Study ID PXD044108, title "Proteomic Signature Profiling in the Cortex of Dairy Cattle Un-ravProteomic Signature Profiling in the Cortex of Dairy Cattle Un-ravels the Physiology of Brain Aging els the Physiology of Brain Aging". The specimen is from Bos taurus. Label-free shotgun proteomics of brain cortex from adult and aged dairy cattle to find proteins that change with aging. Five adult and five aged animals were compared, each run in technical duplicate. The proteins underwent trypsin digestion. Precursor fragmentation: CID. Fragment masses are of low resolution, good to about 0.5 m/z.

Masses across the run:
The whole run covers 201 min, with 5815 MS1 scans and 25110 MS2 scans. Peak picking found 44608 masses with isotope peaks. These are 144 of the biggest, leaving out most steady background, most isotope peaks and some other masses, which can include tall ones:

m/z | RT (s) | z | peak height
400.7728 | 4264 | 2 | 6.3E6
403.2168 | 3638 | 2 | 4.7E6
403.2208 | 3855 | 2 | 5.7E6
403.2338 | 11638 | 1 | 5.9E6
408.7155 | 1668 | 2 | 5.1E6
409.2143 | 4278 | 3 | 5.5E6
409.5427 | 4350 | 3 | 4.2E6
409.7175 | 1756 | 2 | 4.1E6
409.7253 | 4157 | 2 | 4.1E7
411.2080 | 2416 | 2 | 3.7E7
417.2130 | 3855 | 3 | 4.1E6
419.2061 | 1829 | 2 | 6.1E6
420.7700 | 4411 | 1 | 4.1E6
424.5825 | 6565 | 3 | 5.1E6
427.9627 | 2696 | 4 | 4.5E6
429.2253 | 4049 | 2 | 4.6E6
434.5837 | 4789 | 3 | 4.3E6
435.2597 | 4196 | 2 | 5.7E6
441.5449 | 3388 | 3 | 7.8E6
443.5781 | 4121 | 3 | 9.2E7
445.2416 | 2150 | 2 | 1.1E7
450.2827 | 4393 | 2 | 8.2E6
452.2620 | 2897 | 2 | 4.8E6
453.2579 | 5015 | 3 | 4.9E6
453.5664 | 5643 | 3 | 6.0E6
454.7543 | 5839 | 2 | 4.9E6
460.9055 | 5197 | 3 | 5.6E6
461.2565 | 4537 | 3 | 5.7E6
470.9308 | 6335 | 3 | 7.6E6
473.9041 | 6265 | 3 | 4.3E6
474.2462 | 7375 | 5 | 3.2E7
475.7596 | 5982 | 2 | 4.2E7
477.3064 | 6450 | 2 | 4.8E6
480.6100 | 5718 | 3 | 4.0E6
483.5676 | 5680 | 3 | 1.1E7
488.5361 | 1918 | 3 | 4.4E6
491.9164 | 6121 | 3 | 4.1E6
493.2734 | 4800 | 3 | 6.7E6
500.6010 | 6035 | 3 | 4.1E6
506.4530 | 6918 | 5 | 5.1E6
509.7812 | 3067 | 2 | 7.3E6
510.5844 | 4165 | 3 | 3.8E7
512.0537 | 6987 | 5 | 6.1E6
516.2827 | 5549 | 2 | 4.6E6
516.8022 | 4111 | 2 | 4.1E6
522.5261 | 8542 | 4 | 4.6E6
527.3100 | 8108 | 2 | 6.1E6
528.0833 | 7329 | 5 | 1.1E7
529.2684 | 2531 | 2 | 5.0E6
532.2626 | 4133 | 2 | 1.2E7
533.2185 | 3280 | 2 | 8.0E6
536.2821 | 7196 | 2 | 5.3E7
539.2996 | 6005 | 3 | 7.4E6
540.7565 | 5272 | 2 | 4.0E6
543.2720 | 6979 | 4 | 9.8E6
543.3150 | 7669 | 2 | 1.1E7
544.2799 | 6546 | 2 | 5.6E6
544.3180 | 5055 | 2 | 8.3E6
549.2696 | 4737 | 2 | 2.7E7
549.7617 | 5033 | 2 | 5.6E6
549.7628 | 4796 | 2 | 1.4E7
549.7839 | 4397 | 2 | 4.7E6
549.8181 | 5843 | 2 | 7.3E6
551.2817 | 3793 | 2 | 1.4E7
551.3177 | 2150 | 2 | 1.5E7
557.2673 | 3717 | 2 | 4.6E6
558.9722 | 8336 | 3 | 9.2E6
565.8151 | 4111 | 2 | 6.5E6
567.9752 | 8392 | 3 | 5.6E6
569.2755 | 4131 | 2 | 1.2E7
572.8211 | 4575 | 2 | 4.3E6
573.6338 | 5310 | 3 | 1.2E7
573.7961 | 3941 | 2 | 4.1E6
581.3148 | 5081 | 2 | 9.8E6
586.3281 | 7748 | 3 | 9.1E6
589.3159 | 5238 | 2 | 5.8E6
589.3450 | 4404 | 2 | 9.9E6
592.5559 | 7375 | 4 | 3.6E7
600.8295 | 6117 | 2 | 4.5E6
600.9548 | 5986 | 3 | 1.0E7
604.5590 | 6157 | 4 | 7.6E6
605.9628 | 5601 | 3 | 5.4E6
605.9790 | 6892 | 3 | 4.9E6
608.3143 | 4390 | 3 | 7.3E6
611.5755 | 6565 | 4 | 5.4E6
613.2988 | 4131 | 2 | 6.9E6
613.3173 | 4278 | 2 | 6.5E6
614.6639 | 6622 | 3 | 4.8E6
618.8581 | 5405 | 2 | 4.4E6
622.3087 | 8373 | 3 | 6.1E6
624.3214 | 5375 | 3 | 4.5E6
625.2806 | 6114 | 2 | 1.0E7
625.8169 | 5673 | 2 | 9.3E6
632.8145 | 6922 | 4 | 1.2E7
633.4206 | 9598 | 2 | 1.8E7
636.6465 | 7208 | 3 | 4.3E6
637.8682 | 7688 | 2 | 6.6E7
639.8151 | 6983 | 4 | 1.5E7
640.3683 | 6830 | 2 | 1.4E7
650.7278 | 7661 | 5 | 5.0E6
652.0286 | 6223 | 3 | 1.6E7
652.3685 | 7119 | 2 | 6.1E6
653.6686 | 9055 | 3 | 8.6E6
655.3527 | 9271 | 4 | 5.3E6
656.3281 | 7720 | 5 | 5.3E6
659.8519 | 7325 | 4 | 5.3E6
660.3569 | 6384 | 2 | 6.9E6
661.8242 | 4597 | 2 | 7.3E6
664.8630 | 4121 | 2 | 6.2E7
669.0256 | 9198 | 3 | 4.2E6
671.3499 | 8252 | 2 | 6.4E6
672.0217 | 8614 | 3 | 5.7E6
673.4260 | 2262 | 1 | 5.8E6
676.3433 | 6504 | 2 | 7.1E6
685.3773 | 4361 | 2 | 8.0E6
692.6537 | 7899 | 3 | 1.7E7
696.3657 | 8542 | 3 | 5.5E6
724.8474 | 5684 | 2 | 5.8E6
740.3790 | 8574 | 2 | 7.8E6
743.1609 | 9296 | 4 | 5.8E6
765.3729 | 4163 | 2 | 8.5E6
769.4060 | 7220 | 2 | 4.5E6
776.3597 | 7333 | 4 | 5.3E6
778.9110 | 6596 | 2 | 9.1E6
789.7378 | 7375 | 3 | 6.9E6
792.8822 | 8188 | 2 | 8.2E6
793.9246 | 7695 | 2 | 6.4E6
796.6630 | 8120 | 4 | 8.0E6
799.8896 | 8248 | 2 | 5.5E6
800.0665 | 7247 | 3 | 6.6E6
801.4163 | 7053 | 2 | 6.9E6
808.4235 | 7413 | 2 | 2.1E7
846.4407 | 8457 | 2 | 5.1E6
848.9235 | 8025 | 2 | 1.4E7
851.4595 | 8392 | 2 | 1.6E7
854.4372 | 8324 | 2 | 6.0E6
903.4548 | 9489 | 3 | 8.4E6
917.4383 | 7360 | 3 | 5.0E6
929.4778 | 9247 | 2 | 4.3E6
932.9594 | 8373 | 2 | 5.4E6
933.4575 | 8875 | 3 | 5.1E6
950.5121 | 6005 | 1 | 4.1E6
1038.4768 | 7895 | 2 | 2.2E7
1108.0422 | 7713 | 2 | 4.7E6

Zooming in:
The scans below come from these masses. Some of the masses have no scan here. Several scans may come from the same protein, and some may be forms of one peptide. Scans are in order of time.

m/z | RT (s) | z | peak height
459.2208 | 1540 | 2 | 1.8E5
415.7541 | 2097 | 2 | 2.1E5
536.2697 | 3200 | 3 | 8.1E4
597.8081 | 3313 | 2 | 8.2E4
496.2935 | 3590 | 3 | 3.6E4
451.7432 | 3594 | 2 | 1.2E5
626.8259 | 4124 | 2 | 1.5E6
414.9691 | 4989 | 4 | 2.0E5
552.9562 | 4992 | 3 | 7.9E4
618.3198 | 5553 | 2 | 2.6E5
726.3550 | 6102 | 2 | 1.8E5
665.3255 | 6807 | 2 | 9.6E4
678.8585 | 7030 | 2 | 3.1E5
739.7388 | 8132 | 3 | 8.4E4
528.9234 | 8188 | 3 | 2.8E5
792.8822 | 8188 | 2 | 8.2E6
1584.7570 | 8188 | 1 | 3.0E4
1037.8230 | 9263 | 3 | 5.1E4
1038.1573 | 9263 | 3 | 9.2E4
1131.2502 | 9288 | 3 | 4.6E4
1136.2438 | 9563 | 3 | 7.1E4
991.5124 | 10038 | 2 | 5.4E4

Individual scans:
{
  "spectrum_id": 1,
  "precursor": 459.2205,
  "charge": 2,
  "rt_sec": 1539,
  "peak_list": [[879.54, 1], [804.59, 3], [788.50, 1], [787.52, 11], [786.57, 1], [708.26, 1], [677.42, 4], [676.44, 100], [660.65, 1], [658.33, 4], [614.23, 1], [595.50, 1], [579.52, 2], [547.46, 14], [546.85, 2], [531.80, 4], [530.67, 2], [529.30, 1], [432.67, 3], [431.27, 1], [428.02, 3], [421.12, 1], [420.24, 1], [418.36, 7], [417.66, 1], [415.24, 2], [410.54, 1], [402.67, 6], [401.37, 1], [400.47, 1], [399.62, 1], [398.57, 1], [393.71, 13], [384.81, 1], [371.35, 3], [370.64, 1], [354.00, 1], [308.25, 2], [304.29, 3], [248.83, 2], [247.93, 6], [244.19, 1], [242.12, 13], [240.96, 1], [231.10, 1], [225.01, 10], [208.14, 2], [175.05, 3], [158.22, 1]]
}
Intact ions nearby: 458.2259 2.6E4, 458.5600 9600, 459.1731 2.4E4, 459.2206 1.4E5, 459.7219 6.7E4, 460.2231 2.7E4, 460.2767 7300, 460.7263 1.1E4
Call: LQEENER
Reliability: almost certain
Lower-ranked matches: none close
Peaks accounted for: 175.05: y1 | 225.01: b2-NH3 | 242.12: b2 | 304.29: y2 | 371.35: b3 | 393.71: y6-H2O 2+ | 418.36: y3 | 547.46: y4 | 658.33: y5-H2O | 676.44: y5 | 677.42: y5 iso1 | 787.52: y6-NH3 | 788.50: y6-NH3 iso1 | 804.59: y6

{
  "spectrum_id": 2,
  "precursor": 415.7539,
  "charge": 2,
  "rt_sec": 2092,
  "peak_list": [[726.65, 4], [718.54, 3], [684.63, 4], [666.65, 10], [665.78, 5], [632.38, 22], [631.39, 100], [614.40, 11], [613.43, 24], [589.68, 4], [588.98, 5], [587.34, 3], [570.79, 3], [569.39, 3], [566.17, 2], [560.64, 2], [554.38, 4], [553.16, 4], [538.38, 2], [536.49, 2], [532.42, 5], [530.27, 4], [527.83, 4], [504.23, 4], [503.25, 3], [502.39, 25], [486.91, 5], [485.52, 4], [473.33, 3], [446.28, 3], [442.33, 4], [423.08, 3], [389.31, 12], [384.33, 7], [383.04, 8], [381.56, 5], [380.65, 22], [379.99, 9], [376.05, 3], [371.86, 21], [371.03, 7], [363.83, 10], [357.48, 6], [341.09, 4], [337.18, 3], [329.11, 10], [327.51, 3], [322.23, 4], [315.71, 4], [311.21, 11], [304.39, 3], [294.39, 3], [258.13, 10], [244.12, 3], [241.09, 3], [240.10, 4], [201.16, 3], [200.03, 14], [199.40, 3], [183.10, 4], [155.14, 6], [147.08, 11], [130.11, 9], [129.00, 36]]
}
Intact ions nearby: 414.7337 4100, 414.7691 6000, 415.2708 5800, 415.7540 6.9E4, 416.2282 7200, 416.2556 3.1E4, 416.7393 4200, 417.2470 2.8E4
Call: AKELIEK
Reliability: almost certain
Lower-ranked matches: none close
Peaks accounted for: 129.00: y1-H2O | 147.08: y1 | 183.10: b2-NH3 | 200.03: b2 | 258.13: y2-H2O | 311.21: b3-H2O | 329.11: b3 | 389.31: y3 | 442.33: b4 | 502.39: y4 | 503.25: y4 iso1 | 538.38: b5-NH3 | 613.43: y5-H2O | 614.40: y5-H2O iso1 | 631.39: y5 | 632.38: y5 iso1

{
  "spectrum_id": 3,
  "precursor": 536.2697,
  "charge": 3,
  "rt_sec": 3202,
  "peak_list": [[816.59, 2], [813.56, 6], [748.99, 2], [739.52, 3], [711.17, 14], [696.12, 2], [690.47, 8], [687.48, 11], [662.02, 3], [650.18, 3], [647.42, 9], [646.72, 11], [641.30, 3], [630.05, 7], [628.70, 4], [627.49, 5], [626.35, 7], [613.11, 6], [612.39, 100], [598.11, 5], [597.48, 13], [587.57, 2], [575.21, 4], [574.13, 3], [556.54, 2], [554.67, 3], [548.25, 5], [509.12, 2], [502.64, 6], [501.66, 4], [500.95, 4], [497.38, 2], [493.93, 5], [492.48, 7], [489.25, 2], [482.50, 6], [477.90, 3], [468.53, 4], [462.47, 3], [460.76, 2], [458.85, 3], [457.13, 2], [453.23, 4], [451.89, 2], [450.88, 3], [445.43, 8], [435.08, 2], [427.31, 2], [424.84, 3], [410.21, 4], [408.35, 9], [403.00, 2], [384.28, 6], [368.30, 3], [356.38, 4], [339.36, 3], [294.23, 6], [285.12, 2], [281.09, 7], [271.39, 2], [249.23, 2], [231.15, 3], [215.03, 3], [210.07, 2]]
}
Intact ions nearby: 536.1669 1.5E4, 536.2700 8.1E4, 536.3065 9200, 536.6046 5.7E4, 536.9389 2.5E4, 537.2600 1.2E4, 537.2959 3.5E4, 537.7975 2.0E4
Call: AGVGVPGSSSPHPGTGSR
Reliability: highly likely
Lower-ranked matches: none close
Peaks accounted for: 285.12: b4 | 384.28: b5 | 597.48: a8 | 612.39: y13 2+ | 690.47: y15 2+ | 711.17: y7

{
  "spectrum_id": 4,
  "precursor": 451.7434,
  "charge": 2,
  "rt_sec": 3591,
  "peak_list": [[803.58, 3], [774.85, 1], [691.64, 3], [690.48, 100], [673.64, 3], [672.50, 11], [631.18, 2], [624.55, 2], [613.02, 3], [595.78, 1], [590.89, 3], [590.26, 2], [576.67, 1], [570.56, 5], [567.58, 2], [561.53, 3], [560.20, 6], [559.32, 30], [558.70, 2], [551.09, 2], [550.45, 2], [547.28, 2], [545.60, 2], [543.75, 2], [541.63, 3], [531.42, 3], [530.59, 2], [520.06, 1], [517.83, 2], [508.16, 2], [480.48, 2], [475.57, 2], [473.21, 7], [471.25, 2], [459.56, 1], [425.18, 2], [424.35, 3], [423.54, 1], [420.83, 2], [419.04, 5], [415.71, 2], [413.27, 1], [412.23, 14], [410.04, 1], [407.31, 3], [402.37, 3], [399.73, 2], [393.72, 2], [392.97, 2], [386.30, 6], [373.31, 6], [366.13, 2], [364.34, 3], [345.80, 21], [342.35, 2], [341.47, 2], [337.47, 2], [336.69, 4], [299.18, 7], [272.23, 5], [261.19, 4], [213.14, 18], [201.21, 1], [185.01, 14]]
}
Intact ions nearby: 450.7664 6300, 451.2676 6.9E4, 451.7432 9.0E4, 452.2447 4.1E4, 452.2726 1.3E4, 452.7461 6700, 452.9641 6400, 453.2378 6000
Call: VLMEGTPR
Reliability: almost certain
Lower-ranked matches: none close
Peaks accounted for: 185.01: a2 | 213.14: b2 | 272.23: y2 | 345.80: y6 2+ | 373.31: y3 | 402.37: y7 2+ | 412.23: y4-H2O | 473.21: b4 | 559.32: y5 | 560.20: y5 iso1 | 672.50: y6-H2O | 673.64: y6-H2O iso1 | 690.48: y6 | 691.64: y6 iso1 | 803.58: y7

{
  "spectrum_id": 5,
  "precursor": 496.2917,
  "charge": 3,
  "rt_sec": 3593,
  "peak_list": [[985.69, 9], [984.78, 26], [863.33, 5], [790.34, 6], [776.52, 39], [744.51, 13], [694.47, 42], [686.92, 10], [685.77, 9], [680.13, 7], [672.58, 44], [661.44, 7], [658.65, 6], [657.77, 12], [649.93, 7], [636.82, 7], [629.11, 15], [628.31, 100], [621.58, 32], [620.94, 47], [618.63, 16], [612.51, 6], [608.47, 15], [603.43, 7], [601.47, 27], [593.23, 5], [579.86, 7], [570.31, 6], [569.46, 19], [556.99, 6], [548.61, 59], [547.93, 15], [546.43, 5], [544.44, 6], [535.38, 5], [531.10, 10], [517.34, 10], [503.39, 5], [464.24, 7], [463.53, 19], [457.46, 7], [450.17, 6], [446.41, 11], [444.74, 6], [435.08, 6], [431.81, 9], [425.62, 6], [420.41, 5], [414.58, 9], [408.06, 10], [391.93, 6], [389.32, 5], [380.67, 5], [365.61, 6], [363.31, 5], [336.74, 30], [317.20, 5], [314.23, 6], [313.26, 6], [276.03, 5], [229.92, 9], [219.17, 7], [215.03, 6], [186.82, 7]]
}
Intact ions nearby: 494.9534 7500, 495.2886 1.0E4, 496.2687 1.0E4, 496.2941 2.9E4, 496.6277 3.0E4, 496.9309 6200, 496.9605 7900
Call: VFKQPSKPEIVSK
Reliability: more likely than not
Lower-ranked matches: none close
Peaks accounted for: 219.17: a2 | 336.74: y6 2+ | 414.58: y11 3+ | 446.41: y4 | 463.53: y12 3+ | 503.39: b4 | 547.93: y10-H2O 2+ | 556.99: y10 2+ | 618.63: b11-H2O 2+ | 620.94: y11 2+ | 672.58: y6 | 694.47: y12 2+ | 984.78: y9 | 985.69: y9 iso1

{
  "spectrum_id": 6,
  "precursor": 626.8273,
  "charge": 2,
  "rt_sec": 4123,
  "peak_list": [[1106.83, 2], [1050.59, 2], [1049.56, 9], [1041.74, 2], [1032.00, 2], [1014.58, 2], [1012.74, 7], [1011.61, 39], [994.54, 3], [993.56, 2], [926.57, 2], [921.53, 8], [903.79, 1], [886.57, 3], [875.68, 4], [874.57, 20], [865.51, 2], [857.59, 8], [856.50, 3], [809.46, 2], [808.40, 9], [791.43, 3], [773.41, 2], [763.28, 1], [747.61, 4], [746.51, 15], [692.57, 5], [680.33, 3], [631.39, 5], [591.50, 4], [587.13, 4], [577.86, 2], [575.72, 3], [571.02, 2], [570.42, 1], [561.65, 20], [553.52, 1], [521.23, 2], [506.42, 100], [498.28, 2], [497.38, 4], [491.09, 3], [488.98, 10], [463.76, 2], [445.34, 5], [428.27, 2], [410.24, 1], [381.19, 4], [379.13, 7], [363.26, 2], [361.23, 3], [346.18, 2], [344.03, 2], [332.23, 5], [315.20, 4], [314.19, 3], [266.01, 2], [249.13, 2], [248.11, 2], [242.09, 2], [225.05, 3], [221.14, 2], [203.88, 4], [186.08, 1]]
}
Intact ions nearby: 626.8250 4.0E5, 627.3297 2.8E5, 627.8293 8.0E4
Call: IQHQDWLQGK
Reliability: almost certain
Lower-ranked matches: none close
Peaks accounted for: 314.19: y3-H2O | 315.20: y3-NH3 | 332.23: y3 | 361.23: b3-H2O | 379.13: b3 | 445.34: y4 | 506.42: y8 2+ | 561.65: y9-H2O 2+ | 631.39: y5 | 746.51: y6 | 747.61: y6 iso1 | 791.43: b6-NH3 | 808.40: b6 | 809.46: b6 iso1 | 856.50: y7-H2O | 874.57: y7 | 875.68: y7 iso1 | 921.53: b7 | 993.56: y8-H2O | 994.54: y8-NH3 | 1011.61: y8 | 1012.74: y8 iso1 | 1049.56: b8 | 1050.59: b8 iso1

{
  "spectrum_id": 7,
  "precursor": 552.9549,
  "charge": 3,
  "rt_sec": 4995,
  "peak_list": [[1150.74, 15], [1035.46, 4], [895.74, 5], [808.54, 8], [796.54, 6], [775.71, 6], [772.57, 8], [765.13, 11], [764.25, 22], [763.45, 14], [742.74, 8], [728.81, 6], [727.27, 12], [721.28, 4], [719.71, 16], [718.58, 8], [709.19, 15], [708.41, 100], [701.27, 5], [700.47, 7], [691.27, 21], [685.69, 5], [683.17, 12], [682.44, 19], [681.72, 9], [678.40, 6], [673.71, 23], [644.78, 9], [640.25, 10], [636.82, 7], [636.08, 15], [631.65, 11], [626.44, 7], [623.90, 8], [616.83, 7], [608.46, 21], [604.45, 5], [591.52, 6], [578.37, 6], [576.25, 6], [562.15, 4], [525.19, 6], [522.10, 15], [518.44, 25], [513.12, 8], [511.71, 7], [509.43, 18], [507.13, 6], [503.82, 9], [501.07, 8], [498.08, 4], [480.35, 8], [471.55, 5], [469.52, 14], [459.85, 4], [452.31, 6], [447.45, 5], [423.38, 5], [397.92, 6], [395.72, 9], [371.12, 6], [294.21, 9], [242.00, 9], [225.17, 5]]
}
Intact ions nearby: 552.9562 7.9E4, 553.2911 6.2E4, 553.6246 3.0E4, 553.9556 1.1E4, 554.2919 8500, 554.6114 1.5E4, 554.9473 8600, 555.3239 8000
Relative to scan 6, the neutral mass is about 404.20 Da heavier. Shared peaks include scan 6's b6. Moved by the same mass, divided by the ion's charge: that scan's y6 to 1150.74 (y9 here), y8 2+ to 708.41 (y11 2+ here).
Call: IQHQDWLQGKEFK
Reliability: almost certain
Lower-ranked matches: none close
Peaks accounted for: 225.17: b2-NH3 | 242.00: b2 | 294.21: y2 | 395.72: b6-H2O 2+ | 423.38: y3 | 509.43: y8-H2O 2+ or y12-H2O 3+ | 518.44: y8 2+ | 604.45: b5-H2O | 608.46: y5 | 640.25: y10 2+ | 673.71: b11-H2O 2+ | 682.44: b11 2+ | 708.41: y11 2+ | 763.45: y12-H2O 2+ | 772.57: y12 2+ | 808.54: b6 | 1150.74: y9

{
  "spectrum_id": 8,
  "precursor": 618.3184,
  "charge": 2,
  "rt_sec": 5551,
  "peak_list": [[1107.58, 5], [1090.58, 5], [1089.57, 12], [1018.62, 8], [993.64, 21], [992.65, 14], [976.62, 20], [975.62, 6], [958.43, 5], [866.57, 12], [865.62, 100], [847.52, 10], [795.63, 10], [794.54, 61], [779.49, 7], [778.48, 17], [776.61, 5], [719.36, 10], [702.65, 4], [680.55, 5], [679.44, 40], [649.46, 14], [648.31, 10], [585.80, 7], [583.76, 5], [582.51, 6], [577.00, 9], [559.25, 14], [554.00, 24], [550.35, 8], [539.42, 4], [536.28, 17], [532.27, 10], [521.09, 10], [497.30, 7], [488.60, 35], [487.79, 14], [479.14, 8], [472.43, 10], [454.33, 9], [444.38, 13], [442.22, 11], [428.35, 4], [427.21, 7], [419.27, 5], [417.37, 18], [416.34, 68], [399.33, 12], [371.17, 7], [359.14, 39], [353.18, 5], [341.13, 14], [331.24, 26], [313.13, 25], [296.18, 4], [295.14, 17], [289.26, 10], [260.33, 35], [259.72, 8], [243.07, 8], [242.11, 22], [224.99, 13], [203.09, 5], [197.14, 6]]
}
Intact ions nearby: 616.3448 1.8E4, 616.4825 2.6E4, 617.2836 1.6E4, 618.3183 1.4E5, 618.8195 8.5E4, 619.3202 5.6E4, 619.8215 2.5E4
Call: [Acetyl]-SLQADFDKAAK
Reliability: almost certain
Lower-ranked matches: none close
Peaks accounted for: 289.26: y3 | 353.18: b3-H2O | 371.17: b3 | 399.33: y4-H2O | 417.37: y4 | 442.22: b4 | 497.30: y9 2+ | 532.27: y5 | 539.42: b5-H2O | 554.00: y10 2+ | 679.44: y6 | 680.55: y6 iso1 | 776.61: y7-H2O | 794.54: y7 | 795.63: y7 iso1 | 847.52: y8-H2O | 865.62: y8 | 866.57: y8 iso1 | 975.62: y9-H2O | 976.62: y9-NH3 | 993.64: y9 | 1018.62: b9 | 1089.57: b10 | 1090.58: b10 iso1

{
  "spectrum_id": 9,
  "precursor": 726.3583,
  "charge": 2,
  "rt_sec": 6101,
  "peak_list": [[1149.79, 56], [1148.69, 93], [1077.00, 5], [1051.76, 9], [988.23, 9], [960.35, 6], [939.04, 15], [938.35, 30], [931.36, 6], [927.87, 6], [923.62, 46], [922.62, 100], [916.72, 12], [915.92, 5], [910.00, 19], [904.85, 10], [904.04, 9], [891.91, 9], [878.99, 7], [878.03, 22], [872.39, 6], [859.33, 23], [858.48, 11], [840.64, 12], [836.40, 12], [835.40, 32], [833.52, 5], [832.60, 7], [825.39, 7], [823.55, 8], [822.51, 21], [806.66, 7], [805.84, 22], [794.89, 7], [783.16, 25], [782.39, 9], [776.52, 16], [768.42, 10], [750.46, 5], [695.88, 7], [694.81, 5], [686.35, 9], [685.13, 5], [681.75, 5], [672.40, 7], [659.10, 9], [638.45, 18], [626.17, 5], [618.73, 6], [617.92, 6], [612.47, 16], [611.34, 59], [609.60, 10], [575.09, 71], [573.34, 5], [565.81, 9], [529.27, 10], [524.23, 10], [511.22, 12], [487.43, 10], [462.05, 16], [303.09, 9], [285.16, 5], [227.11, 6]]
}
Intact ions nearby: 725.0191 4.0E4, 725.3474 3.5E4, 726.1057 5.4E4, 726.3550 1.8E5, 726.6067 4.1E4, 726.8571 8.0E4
Call: ASGSPEPTISWYR selected as M+1
Reliability: almost certain
Lower-ranked matches: none close
Peaks accounted for: 285.16: b4-H2O | 303.09: b4 | 462.05: y7 2+ | 511.22: b6-H2O | 524.23: y3 | 529.27: b6 | 575.09: y9 2+ | 611.34: y4 | 612.47: y4 iso1 | 822.51: b9-H2O | 823.55: b9-H2O iso1 | 825.39: y6 | 840.64: b9 | 922.62: y7 | 923.62: y7 iso1 | 1051.76: y8 | 1148.69: y9 | 1149.79: y9 iso1

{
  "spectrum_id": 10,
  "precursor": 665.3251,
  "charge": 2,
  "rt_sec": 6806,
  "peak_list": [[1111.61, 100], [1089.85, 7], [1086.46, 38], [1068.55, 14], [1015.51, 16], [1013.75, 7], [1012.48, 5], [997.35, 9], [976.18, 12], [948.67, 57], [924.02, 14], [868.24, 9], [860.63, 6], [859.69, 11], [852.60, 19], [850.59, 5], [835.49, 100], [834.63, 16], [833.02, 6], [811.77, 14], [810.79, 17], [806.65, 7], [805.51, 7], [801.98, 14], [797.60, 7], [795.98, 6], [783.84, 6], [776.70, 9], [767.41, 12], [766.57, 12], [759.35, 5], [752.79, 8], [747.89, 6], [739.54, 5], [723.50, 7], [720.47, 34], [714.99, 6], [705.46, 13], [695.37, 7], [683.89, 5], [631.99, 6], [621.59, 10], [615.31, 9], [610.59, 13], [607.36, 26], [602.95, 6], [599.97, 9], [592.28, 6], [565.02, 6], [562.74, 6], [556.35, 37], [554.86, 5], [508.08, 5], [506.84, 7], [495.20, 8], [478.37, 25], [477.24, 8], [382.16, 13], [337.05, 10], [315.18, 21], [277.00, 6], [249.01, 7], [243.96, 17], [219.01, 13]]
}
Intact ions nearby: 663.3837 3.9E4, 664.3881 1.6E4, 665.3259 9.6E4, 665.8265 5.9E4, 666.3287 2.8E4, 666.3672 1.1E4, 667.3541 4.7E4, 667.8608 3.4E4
Call: SMYLDIEYAPK
Reliability: almost certain
Lower-ranked matches: none close
Peaks accounted for: 219.01: b2 | 315.18: y3 | 382.16: b3 | 477.24: b4-H2O | 478.37: y4 | 495.20: b4 | 556.35: y9 2+ | 592.28: b5-H2O | 607.36: y5 | 695.37: a6 | 705.46: b6-H2O | 720.47: y6 | 723.50: b6 | 835.49: y7 | 852.60: b7 | 948.67: y8 | 997.35: b8-H2O | 1015.51: b8 | 1068.55: b9-H2O | 1086.46: b9 | 1111.61: y9

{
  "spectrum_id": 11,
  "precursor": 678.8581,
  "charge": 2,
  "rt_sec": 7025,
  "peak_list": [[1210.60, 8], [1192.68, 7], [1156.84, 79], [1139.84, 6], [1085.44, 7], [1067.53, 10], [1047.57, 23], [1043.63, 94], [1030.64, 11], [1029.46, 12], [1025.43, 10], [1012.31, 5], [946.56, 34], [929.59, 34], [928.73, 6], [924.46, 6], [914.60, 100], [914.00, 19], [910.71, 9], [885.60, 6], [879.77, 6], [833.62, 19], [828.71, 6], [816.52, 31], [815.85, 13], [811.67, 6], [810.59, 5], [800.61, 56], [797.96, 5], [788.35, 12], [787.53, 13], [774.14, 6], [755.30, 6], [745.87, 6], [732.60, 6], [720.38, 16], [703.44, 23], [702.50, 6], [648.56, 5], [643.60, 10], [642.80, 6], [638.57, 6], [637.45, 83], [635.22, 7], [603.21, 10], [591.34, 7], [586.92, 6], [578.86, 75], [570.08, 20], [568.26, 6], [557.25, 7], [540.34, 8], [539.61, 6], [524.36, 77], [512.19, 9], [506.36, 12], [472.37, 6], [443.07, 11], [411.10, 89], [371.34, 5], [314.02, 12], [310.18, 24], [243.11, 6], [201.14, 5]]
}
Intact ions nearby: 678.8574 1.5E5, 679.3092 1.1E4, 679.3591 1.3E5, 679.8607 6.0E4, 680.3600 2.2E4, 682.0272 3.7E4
Call: AEIENYILTYK
Reliability: almost certain
Lower-ranked matches: none close
Peaks accounted for: 201.14: b2 | 310.18: y2 | 411.10: y3 | 506.36: y4-H2O | 524.36: y4 | 540.34: b5-NH3 | 557.25: b5 | 570.08: y9-H2O 2+ | 578.86: y9 2+ | 637.45: y5 | 638.57: y5 iso1 | 643.60: y10 2+ | 702.50: b6-H2O | 703.44: b6-NH3 | 720.38: b6 | 800.61: y6 | 914.60: y7 | 946.56: b8 | 1043.63: y8 | 1047.57: b9 | 1156.84: y9 | 1192.68: b10-H2O | 1210.60: b10

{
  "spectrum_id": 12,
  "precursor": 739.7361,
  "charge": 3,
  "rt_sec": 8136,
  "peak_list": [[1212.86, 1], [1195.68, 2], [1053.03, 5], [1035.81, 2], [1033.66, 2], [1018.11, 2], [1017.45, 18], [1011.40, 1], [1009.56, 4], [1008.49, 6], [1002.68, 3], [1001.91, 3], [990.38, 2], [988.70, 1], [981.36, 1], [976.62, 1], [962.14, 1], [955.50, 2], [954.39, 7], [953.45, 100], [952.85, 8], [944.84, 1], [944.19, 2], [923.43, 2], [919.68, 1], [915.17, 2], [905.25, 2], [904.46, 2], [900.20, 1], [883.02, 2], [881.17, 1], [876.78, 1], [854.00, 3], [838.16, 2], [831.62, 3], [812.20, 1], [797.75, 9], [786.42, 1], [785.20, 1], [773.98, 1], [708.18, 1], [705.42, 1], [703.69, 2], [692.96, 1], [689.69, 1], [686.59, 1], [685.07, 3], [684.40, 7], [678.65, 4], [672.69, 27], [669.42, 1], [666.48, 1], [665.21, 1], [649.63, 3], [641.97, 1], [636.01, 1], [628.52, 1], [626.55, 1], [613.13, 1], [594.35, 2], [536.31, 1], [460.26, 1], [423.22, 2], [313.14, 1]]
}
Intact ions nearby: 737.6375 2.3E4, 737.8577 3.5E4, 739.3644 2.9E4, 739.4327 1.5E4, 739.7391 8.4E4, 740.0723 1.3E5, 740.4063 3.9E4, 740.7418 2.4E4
Call: IAQPTLLLYVDAGPETMTKR
Reliability: almost certain
Lower-ranked matches: none close
Peaks accounted for: 672.69: y18-H2O 3+ or y18-NH3 3+ | 684.40: y12 2+ | 797.75: y14 2+ | 854.00: y15 2+ | 953.45: y17 2+ | 1017.45: y18 2+ | 1053.03: y19 2+

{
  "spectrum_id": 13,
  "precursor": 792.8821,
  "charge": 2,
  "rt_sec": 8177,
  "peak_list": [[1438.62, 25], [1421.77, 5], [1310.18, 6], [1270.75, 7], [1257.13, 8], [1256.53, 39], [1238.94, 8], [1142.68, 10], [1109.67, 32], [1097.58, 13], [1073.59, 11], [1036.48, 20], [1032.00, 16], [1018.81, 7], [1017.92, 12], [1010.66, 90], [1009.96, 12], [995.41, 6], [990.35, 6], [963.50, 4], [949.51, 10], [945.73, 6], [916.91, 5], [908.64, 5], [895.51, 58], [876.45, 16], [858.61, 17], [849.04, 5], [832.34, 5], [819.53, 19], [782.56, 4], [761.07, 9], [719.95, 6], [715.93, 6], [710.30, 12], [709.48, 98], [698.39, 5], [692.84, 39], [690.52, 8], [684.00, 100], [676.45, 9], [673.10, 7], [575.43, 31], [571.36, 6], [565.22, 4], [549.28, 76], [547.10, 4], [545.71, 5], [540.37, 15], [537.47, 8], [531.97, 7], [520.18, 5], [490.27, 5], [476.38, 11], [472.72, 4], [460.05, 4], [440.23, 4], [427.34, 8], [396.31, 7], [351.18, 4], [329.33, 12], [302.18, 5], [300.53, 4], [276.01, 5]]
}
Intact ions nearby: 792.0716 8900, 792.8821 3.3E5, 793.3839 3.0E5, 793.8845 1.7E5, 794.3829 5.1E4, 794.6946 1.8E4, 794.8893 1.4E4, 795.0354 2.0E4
Call: SIQFVDWC[Carbamidomethyl]PTGFK
Reliability: almost certain
Lower-ranked matches: none close
Peaks accounted for: 329.33: b3 | 351.18: y3 | 476.38: b4 | 549.28: y5 | 575.43: b5 | 684.00: y11-H2O 2+ | 690.52: b6 | 692.84: y11 2+ | 709.48: y6 | 710.30: y6 iso1 | 858.61: b7-H2O | 876.45: b7 | 895.51: y7 | 1010.66: y8 | 1036.48: b8 | 1109.67: y9 | 1256.53: y10 | 1421.77: b12-NH3 | 1438.62: b12

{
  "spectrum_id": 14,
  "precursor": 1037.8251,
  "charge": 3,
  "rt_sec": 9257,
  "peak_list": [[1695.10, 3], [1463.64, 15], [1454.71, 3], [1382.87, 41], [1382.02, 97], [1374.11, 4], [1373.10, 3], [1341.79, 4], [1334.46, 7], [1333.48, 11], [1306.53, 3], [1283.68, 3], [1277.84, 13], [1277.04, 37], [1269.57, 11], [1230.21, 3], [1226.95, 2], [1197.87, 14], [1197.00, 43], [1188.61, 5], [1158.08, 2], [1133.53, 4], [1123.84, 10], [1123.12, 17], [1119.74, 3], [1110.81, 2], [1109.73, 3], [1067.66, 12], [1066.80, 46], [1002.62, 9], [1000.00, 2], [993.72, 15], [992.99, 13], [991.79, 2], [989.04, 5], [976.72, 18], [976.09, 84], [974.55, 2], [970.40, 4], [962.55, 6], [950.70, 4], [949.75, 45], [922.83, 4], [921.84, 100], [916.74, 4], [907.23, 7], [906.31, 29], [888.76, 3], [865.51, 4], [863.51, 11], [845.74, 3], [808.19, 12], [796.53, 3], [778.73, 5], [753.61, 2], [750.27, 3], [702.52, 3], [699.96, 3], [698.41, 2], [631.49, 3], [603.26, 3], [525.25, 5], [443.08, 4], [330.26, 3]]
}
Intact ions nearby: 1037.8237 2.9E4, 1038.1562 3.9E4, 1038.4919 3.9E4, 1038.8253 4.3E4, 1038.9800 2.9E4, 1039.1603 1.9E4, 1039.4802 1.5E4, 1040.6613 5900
Call: VSYPLC[Carbamidomethyl]FIFSSPVGC[Carbamidomethyl]KPEQQMMYAGSK
Reliability: almost certain
Lower-ranked matches: none close
Peaks accounted for: 525.25: y5 | 808.19: y14 2+ | 906.31: y16 2+ | 921.84: b16 2+ or y24 3+ | 949.75: y17 2+ | 962.55: b8-H2O | 976.09: y25 3+ | 992.99: y18 2+ | 1066.80: y19 2+ | 1123.12: y20 2+ | 1197.00: y21 2+ | 1269.57: y11 | 1277.04: y22 2+ | 1283.68: b11-H2O | 1333.48: y23 2+ | 1382.02: y24 2+ | 1463.64: y25 2+

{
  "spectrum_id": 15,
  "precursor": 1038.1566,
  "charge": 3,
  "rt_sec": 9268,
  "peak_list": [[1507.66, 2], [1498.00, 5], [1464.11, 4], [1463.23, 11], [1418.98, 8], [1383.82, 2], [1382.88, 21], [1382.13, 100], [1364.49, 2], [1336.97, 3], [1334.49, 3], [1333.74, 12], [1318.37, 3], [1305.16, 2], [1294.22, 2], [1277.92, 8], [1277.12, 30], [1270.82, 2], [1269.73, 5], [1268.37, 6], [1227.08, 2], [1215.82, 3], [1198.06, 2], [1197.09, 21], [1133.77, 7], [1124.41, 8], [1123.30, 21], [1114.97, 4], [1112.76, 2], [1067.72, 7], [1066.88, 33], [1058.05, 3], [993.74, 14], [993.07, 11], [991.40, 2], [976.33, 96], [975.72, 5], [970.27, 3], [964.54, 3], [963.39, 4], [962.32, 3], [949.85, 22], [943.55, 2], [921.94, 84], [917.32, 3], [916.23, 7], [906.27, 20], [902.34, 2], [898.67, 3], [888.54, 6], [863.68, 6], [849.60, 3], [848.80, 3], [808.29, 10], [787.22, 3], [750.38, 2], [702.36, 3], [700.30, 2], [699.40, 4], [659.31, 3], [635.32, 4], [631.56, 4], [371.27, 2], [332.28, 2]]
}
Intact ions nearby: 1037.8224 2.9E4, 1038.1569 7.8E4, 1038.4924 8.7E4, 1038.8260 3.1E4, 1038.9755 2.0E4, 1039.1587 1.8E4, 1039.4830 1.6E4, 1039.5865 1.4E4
Compared with scan 14, this peptide measures about 0.99 Da heavier. Recurring here: scan 14's y17 2+, y19 2+, y20 2+, y21 2+, y22 2+, y23 2+, y24 2+ and y25 3+.
Call: VSYPLC[Carbamidomethyl]FIFSSPVGC[Carbamidomethyl]KPEQQ[Deamidated]MMYAGSK
Reliability: more likely than not
Lower-ranked matches: VSYPLC[Carbamidomethyl]FIFSSPVGC[Carbamidomethyl]KPEQ[Deamidated]QMMYAGSK - less likely
Peaks accounted for, taking the likeliest candidate: 702.36: b6-H2O | 787.22: y7 | 808.29: y14 2+ | 906.27: y16 2+ | 921.94: b16 2+ or y24 3+ | 949.85: y17 2+ | 976.33: y25 3+ | 993.74: y18 2+ | 1066.88: y19 2+ | 1123.30: y20 2+ | 1197.09: y21 2+ | 1277.12: y22 2+ | 1333.74: y23 2+ | 1382.13: y24 2+

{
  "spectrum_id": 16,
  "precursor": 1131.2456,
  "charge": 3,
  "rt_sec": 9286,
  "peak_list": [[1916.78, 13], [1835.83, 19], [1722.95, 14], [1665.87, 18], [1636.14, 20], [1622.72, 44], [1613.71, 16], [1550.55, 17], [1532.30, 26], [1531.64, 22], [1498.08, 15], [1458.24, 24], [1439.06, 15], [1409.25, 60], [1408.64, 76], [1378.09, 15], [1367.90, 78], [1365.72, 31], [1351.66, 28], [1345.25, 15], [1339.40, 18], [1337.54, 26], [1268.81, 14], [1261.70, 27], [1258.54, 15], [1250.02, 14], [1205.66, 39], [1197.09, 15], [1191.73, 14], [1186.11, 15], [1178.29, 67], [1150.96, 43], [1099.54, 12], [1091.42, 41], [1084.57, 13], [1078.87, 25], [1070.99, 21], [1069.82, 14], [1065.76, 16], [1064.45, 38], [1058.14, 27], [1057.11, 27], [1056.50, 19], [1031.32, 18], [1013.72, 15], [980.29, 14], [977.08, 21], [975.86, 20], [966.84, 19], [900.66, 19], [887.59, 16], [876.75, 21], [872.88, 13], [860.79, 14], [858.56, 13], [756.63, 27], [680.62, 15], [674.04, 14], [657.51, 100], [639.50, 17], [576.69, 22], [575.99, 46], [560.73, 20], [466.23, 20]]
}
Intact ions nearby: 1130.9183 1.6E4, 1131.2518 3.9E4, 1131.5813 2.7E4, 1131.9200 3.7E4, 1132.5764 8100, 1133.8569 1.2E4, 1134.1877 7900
Call: SIQFVDWC[Carbamidomethyl]PTGFKVGINYQPPTVVPGGDLAK selected as M+1
Reliability: highly likely
Lower-ranked matches: none close
Peaks accounted for: 575.99: y12 2+ | 639.50: y7-H2O | 657.51: y7 | 756.63: y8 | 858.56: b7-H2O | 876.75: b7 | 966.84: b17-H2O 2+ or y27-H2O 3+ | 975.86: b17 2+ | 977.08: y19 2+ | 1057.11: b18 2+ | 1064.45: y29 3+ | 1150.96: y12 | 1178.29: y23 2+ | 1258.54: y24 2+ | 1268.81: b22 2+ | 1351.66: y25 2+ | 1367.90: b24 2+ | 1408.64: y26 2+ | 1458.24: y27 2+ | 1622.72: b30 2+ | 1665.87: b14 | 1722.95: b15

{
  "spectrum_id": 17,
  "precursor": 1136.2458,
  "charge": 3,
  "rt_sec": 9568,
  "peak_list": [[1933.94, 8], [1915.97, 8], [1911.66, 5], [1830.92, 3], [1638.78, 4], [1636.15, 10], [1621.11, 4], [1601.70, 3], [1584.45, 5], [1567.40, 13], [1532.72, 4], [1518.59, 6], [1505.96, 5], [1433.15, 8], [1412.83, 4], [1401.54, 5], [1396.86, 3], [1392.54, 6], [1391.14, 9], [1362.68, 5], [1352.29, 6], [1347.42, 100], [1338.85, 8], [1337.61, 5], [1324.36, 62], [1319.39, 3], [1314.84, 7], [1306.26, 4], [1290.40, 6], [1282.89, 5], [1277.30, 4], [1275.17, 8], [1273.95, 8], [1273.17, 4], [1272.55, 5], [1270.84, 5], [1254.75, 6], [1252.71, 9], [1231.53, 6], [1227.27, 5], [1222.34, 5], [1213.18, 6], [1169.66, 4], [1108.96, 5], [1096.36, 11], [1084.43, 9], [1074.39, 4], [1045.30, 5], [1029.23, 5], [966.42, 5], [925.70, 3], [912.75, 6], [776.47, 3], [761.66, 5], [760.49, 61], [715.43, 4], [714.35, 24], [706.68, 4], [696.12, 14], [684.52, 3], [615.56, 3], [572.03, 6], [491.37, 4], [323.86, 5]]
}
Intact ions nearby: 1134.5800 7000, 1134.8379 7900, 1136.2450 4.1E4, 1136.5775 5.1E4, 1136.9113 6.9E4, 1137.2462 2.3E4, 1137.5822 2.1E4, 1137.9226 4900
Call: ATLTDLVPGTEYGIGISAIMNSQQSVPATMNAR
Reliability: about even
Lower-ranked matches: none close
Peaks accounted for: 491.37: y4 | 714.35: b7 | 715.43: b7 iso1 | 760.49: y7 | 761.66: y7 iso1 | 1045.30: y20 2+ | 1074.39: y10 | 1272.55: y12-NH3 | 1324.36: b26 2+ | 1347.42: y26 2+ | 1396.86: y27 2+ | 1601.70: b16

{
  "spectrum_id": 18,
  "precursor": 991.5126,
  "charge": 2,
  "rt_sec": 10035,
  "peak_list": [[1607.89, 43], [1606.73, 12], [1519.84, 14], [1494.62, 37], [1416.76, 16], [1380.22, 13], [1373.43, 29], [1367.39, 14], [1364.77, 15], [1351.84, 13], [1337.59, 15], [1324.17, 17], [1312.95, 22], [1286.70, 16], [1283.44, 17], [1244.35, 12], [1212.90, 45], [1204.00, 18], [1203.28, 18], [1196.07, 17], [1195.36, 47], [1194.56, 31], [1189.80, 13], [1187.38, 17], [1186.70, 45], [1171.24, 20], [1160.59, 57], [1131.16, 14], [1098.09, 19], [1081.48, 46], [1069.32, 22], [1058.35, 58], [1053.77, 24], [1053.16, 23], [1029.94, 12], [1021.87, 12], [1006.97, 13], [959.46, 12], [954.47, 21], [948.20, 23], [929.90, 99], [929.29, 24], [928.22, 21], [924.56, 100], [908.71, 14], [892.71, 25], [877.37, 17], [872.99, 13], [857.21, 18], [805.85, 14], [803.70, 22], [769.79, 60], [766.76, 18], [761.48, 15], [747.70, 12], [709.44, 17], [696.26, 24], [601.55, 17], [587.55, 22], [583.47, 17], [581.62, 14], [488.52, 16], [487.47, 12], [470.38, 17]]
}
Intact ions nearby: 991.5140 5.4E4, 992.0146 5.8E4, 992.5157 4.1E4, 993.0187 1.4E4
Call: [Gln->pyro-Glu]-QSVIGDIDIEC[Carbamidomethyl]PALLDLK
Reliability: almost certain
Lower-ranked matches: none close
Peaks accounted for: 470.38: y4-H2O | 488.52: y4 | 583.47: y5-H2O or b6 | 601.55: y5 | 696.26: b7 | 769.79: y7 | 892.71: y16 2+ | 924.56: b9 | 929.29: y8 | 1058.35: y9 | 1286.70: y11 | 1494.62: b14 | 1607.89: b15

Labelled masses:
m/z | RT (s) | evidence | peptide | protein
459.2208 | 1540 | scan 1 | LQEENER | PRKAR2B
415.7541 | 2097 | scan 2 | AKELIEK | ACBD7
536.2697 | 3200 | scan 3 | AGVGVPGSSSPHPGTGSR | AGAP2
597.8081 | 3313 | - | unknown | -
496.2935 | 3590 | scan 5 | VFKQPSKPEIVSK (uncertain) | -
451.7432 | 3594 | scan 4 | VLMEGTPR | SLC30A3
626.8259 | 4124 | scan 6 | IQHQDWLQGK | Ig-like domain-containing protein (A0A3Q1LPG0)
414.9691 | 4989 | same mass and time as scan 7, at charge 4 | IQHQDWLQGKEFK | Ig-like domain-containing protein (A0A3Q1LPG0)
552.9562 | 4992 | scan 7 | IQHQDWLQGKEFK | Ig-like domain-containing protein (A0A3Q1LPG0)
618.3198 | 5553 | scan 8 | [Acetyl]-SLQADFDKAAK | ACBD7
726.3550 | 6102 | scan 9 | ASGSPEPTISWYR selected as M+1 | NCAM2
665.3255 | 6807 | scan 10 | SMYLDIEYAPK | NCAM2
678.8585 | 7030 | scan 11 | AEIENYILTYK | TNR
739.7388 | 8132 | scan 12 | IAQPTLLLYVDAGPETMTKR | AK1
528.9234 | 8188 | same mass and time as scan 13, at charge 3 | SIQFVDWC[Carbamidomethyl]PTGFK | Tubulin alpha-1B chain (P81947) (or a close relative)
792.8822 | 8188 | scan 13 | SIQFVDWC[Carbamidomethyl]PTGFK | Tubulin alpha-1B chain (P81947) (or a close relative)
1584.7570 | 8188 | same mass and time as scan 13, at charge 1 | SIQFVDWC[Carbamidomethyl]PTGFK | Tubulin alpha-1B chain (P81947) (or a close relative)
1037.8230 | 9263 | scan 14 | VSYPLC[Carbamidomethyl]FIFSSPVGC[Carbamidomethyl]KPEQQMMYAGSK | GMFB (or a close relative)
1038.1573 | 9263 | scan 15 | VSYPLC[Carbamidomethyl]FIFSSPVGC[Carbamidomethyl]KPEQQ[Deamidated]MMYAGSK (site uncertain) | GMFB (or a close relative)
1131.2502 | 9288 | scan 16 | SIQFVDWC[Carbamidomethyl]PTGFKVGINYQPPTVVPGGDLAK selected as M+1 | Tubulin alpha-1B chain (P81947) (or a close relative)
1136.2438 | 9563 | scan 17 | ATLTDLVPGTEYGIGISAIMNSQQSVPATMNAR (uncertain) | TNR, if the peptide is right
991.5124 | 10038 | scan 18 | [Gln->pyro-Glu]-QSVIGDIDIEC[Carbamidomethyl]PALLDLK | ACBD7

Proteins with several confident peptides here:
- Scans 2, 8 and 18: 3 peptides of Acyl-CoA-binding domain-containing protein 7 (ACBD7, Q3SZF0). These scans cover residues 2-12, 35-52 and 79-85 of its 88 residues.
- Scans 6 and 7: 2 peptides of Ig-like domain-containing protein (A0A3Q1LPG0). These scans cover residues 212-224 of its 423 residues.
- Scans 9 and 10: 2 peptides of Neural cell adhesion molecule 2 (NCAM2, A0A3Q1MA33). These scans cover residues 234-246 and 392-402 of its 837 residues.
- Scans 13 and 16: 2 peptides of Tubulin alpha-1B chain (P81947). These scans cover residues 340-370 of its 451 residues. Each could also come from a close relative.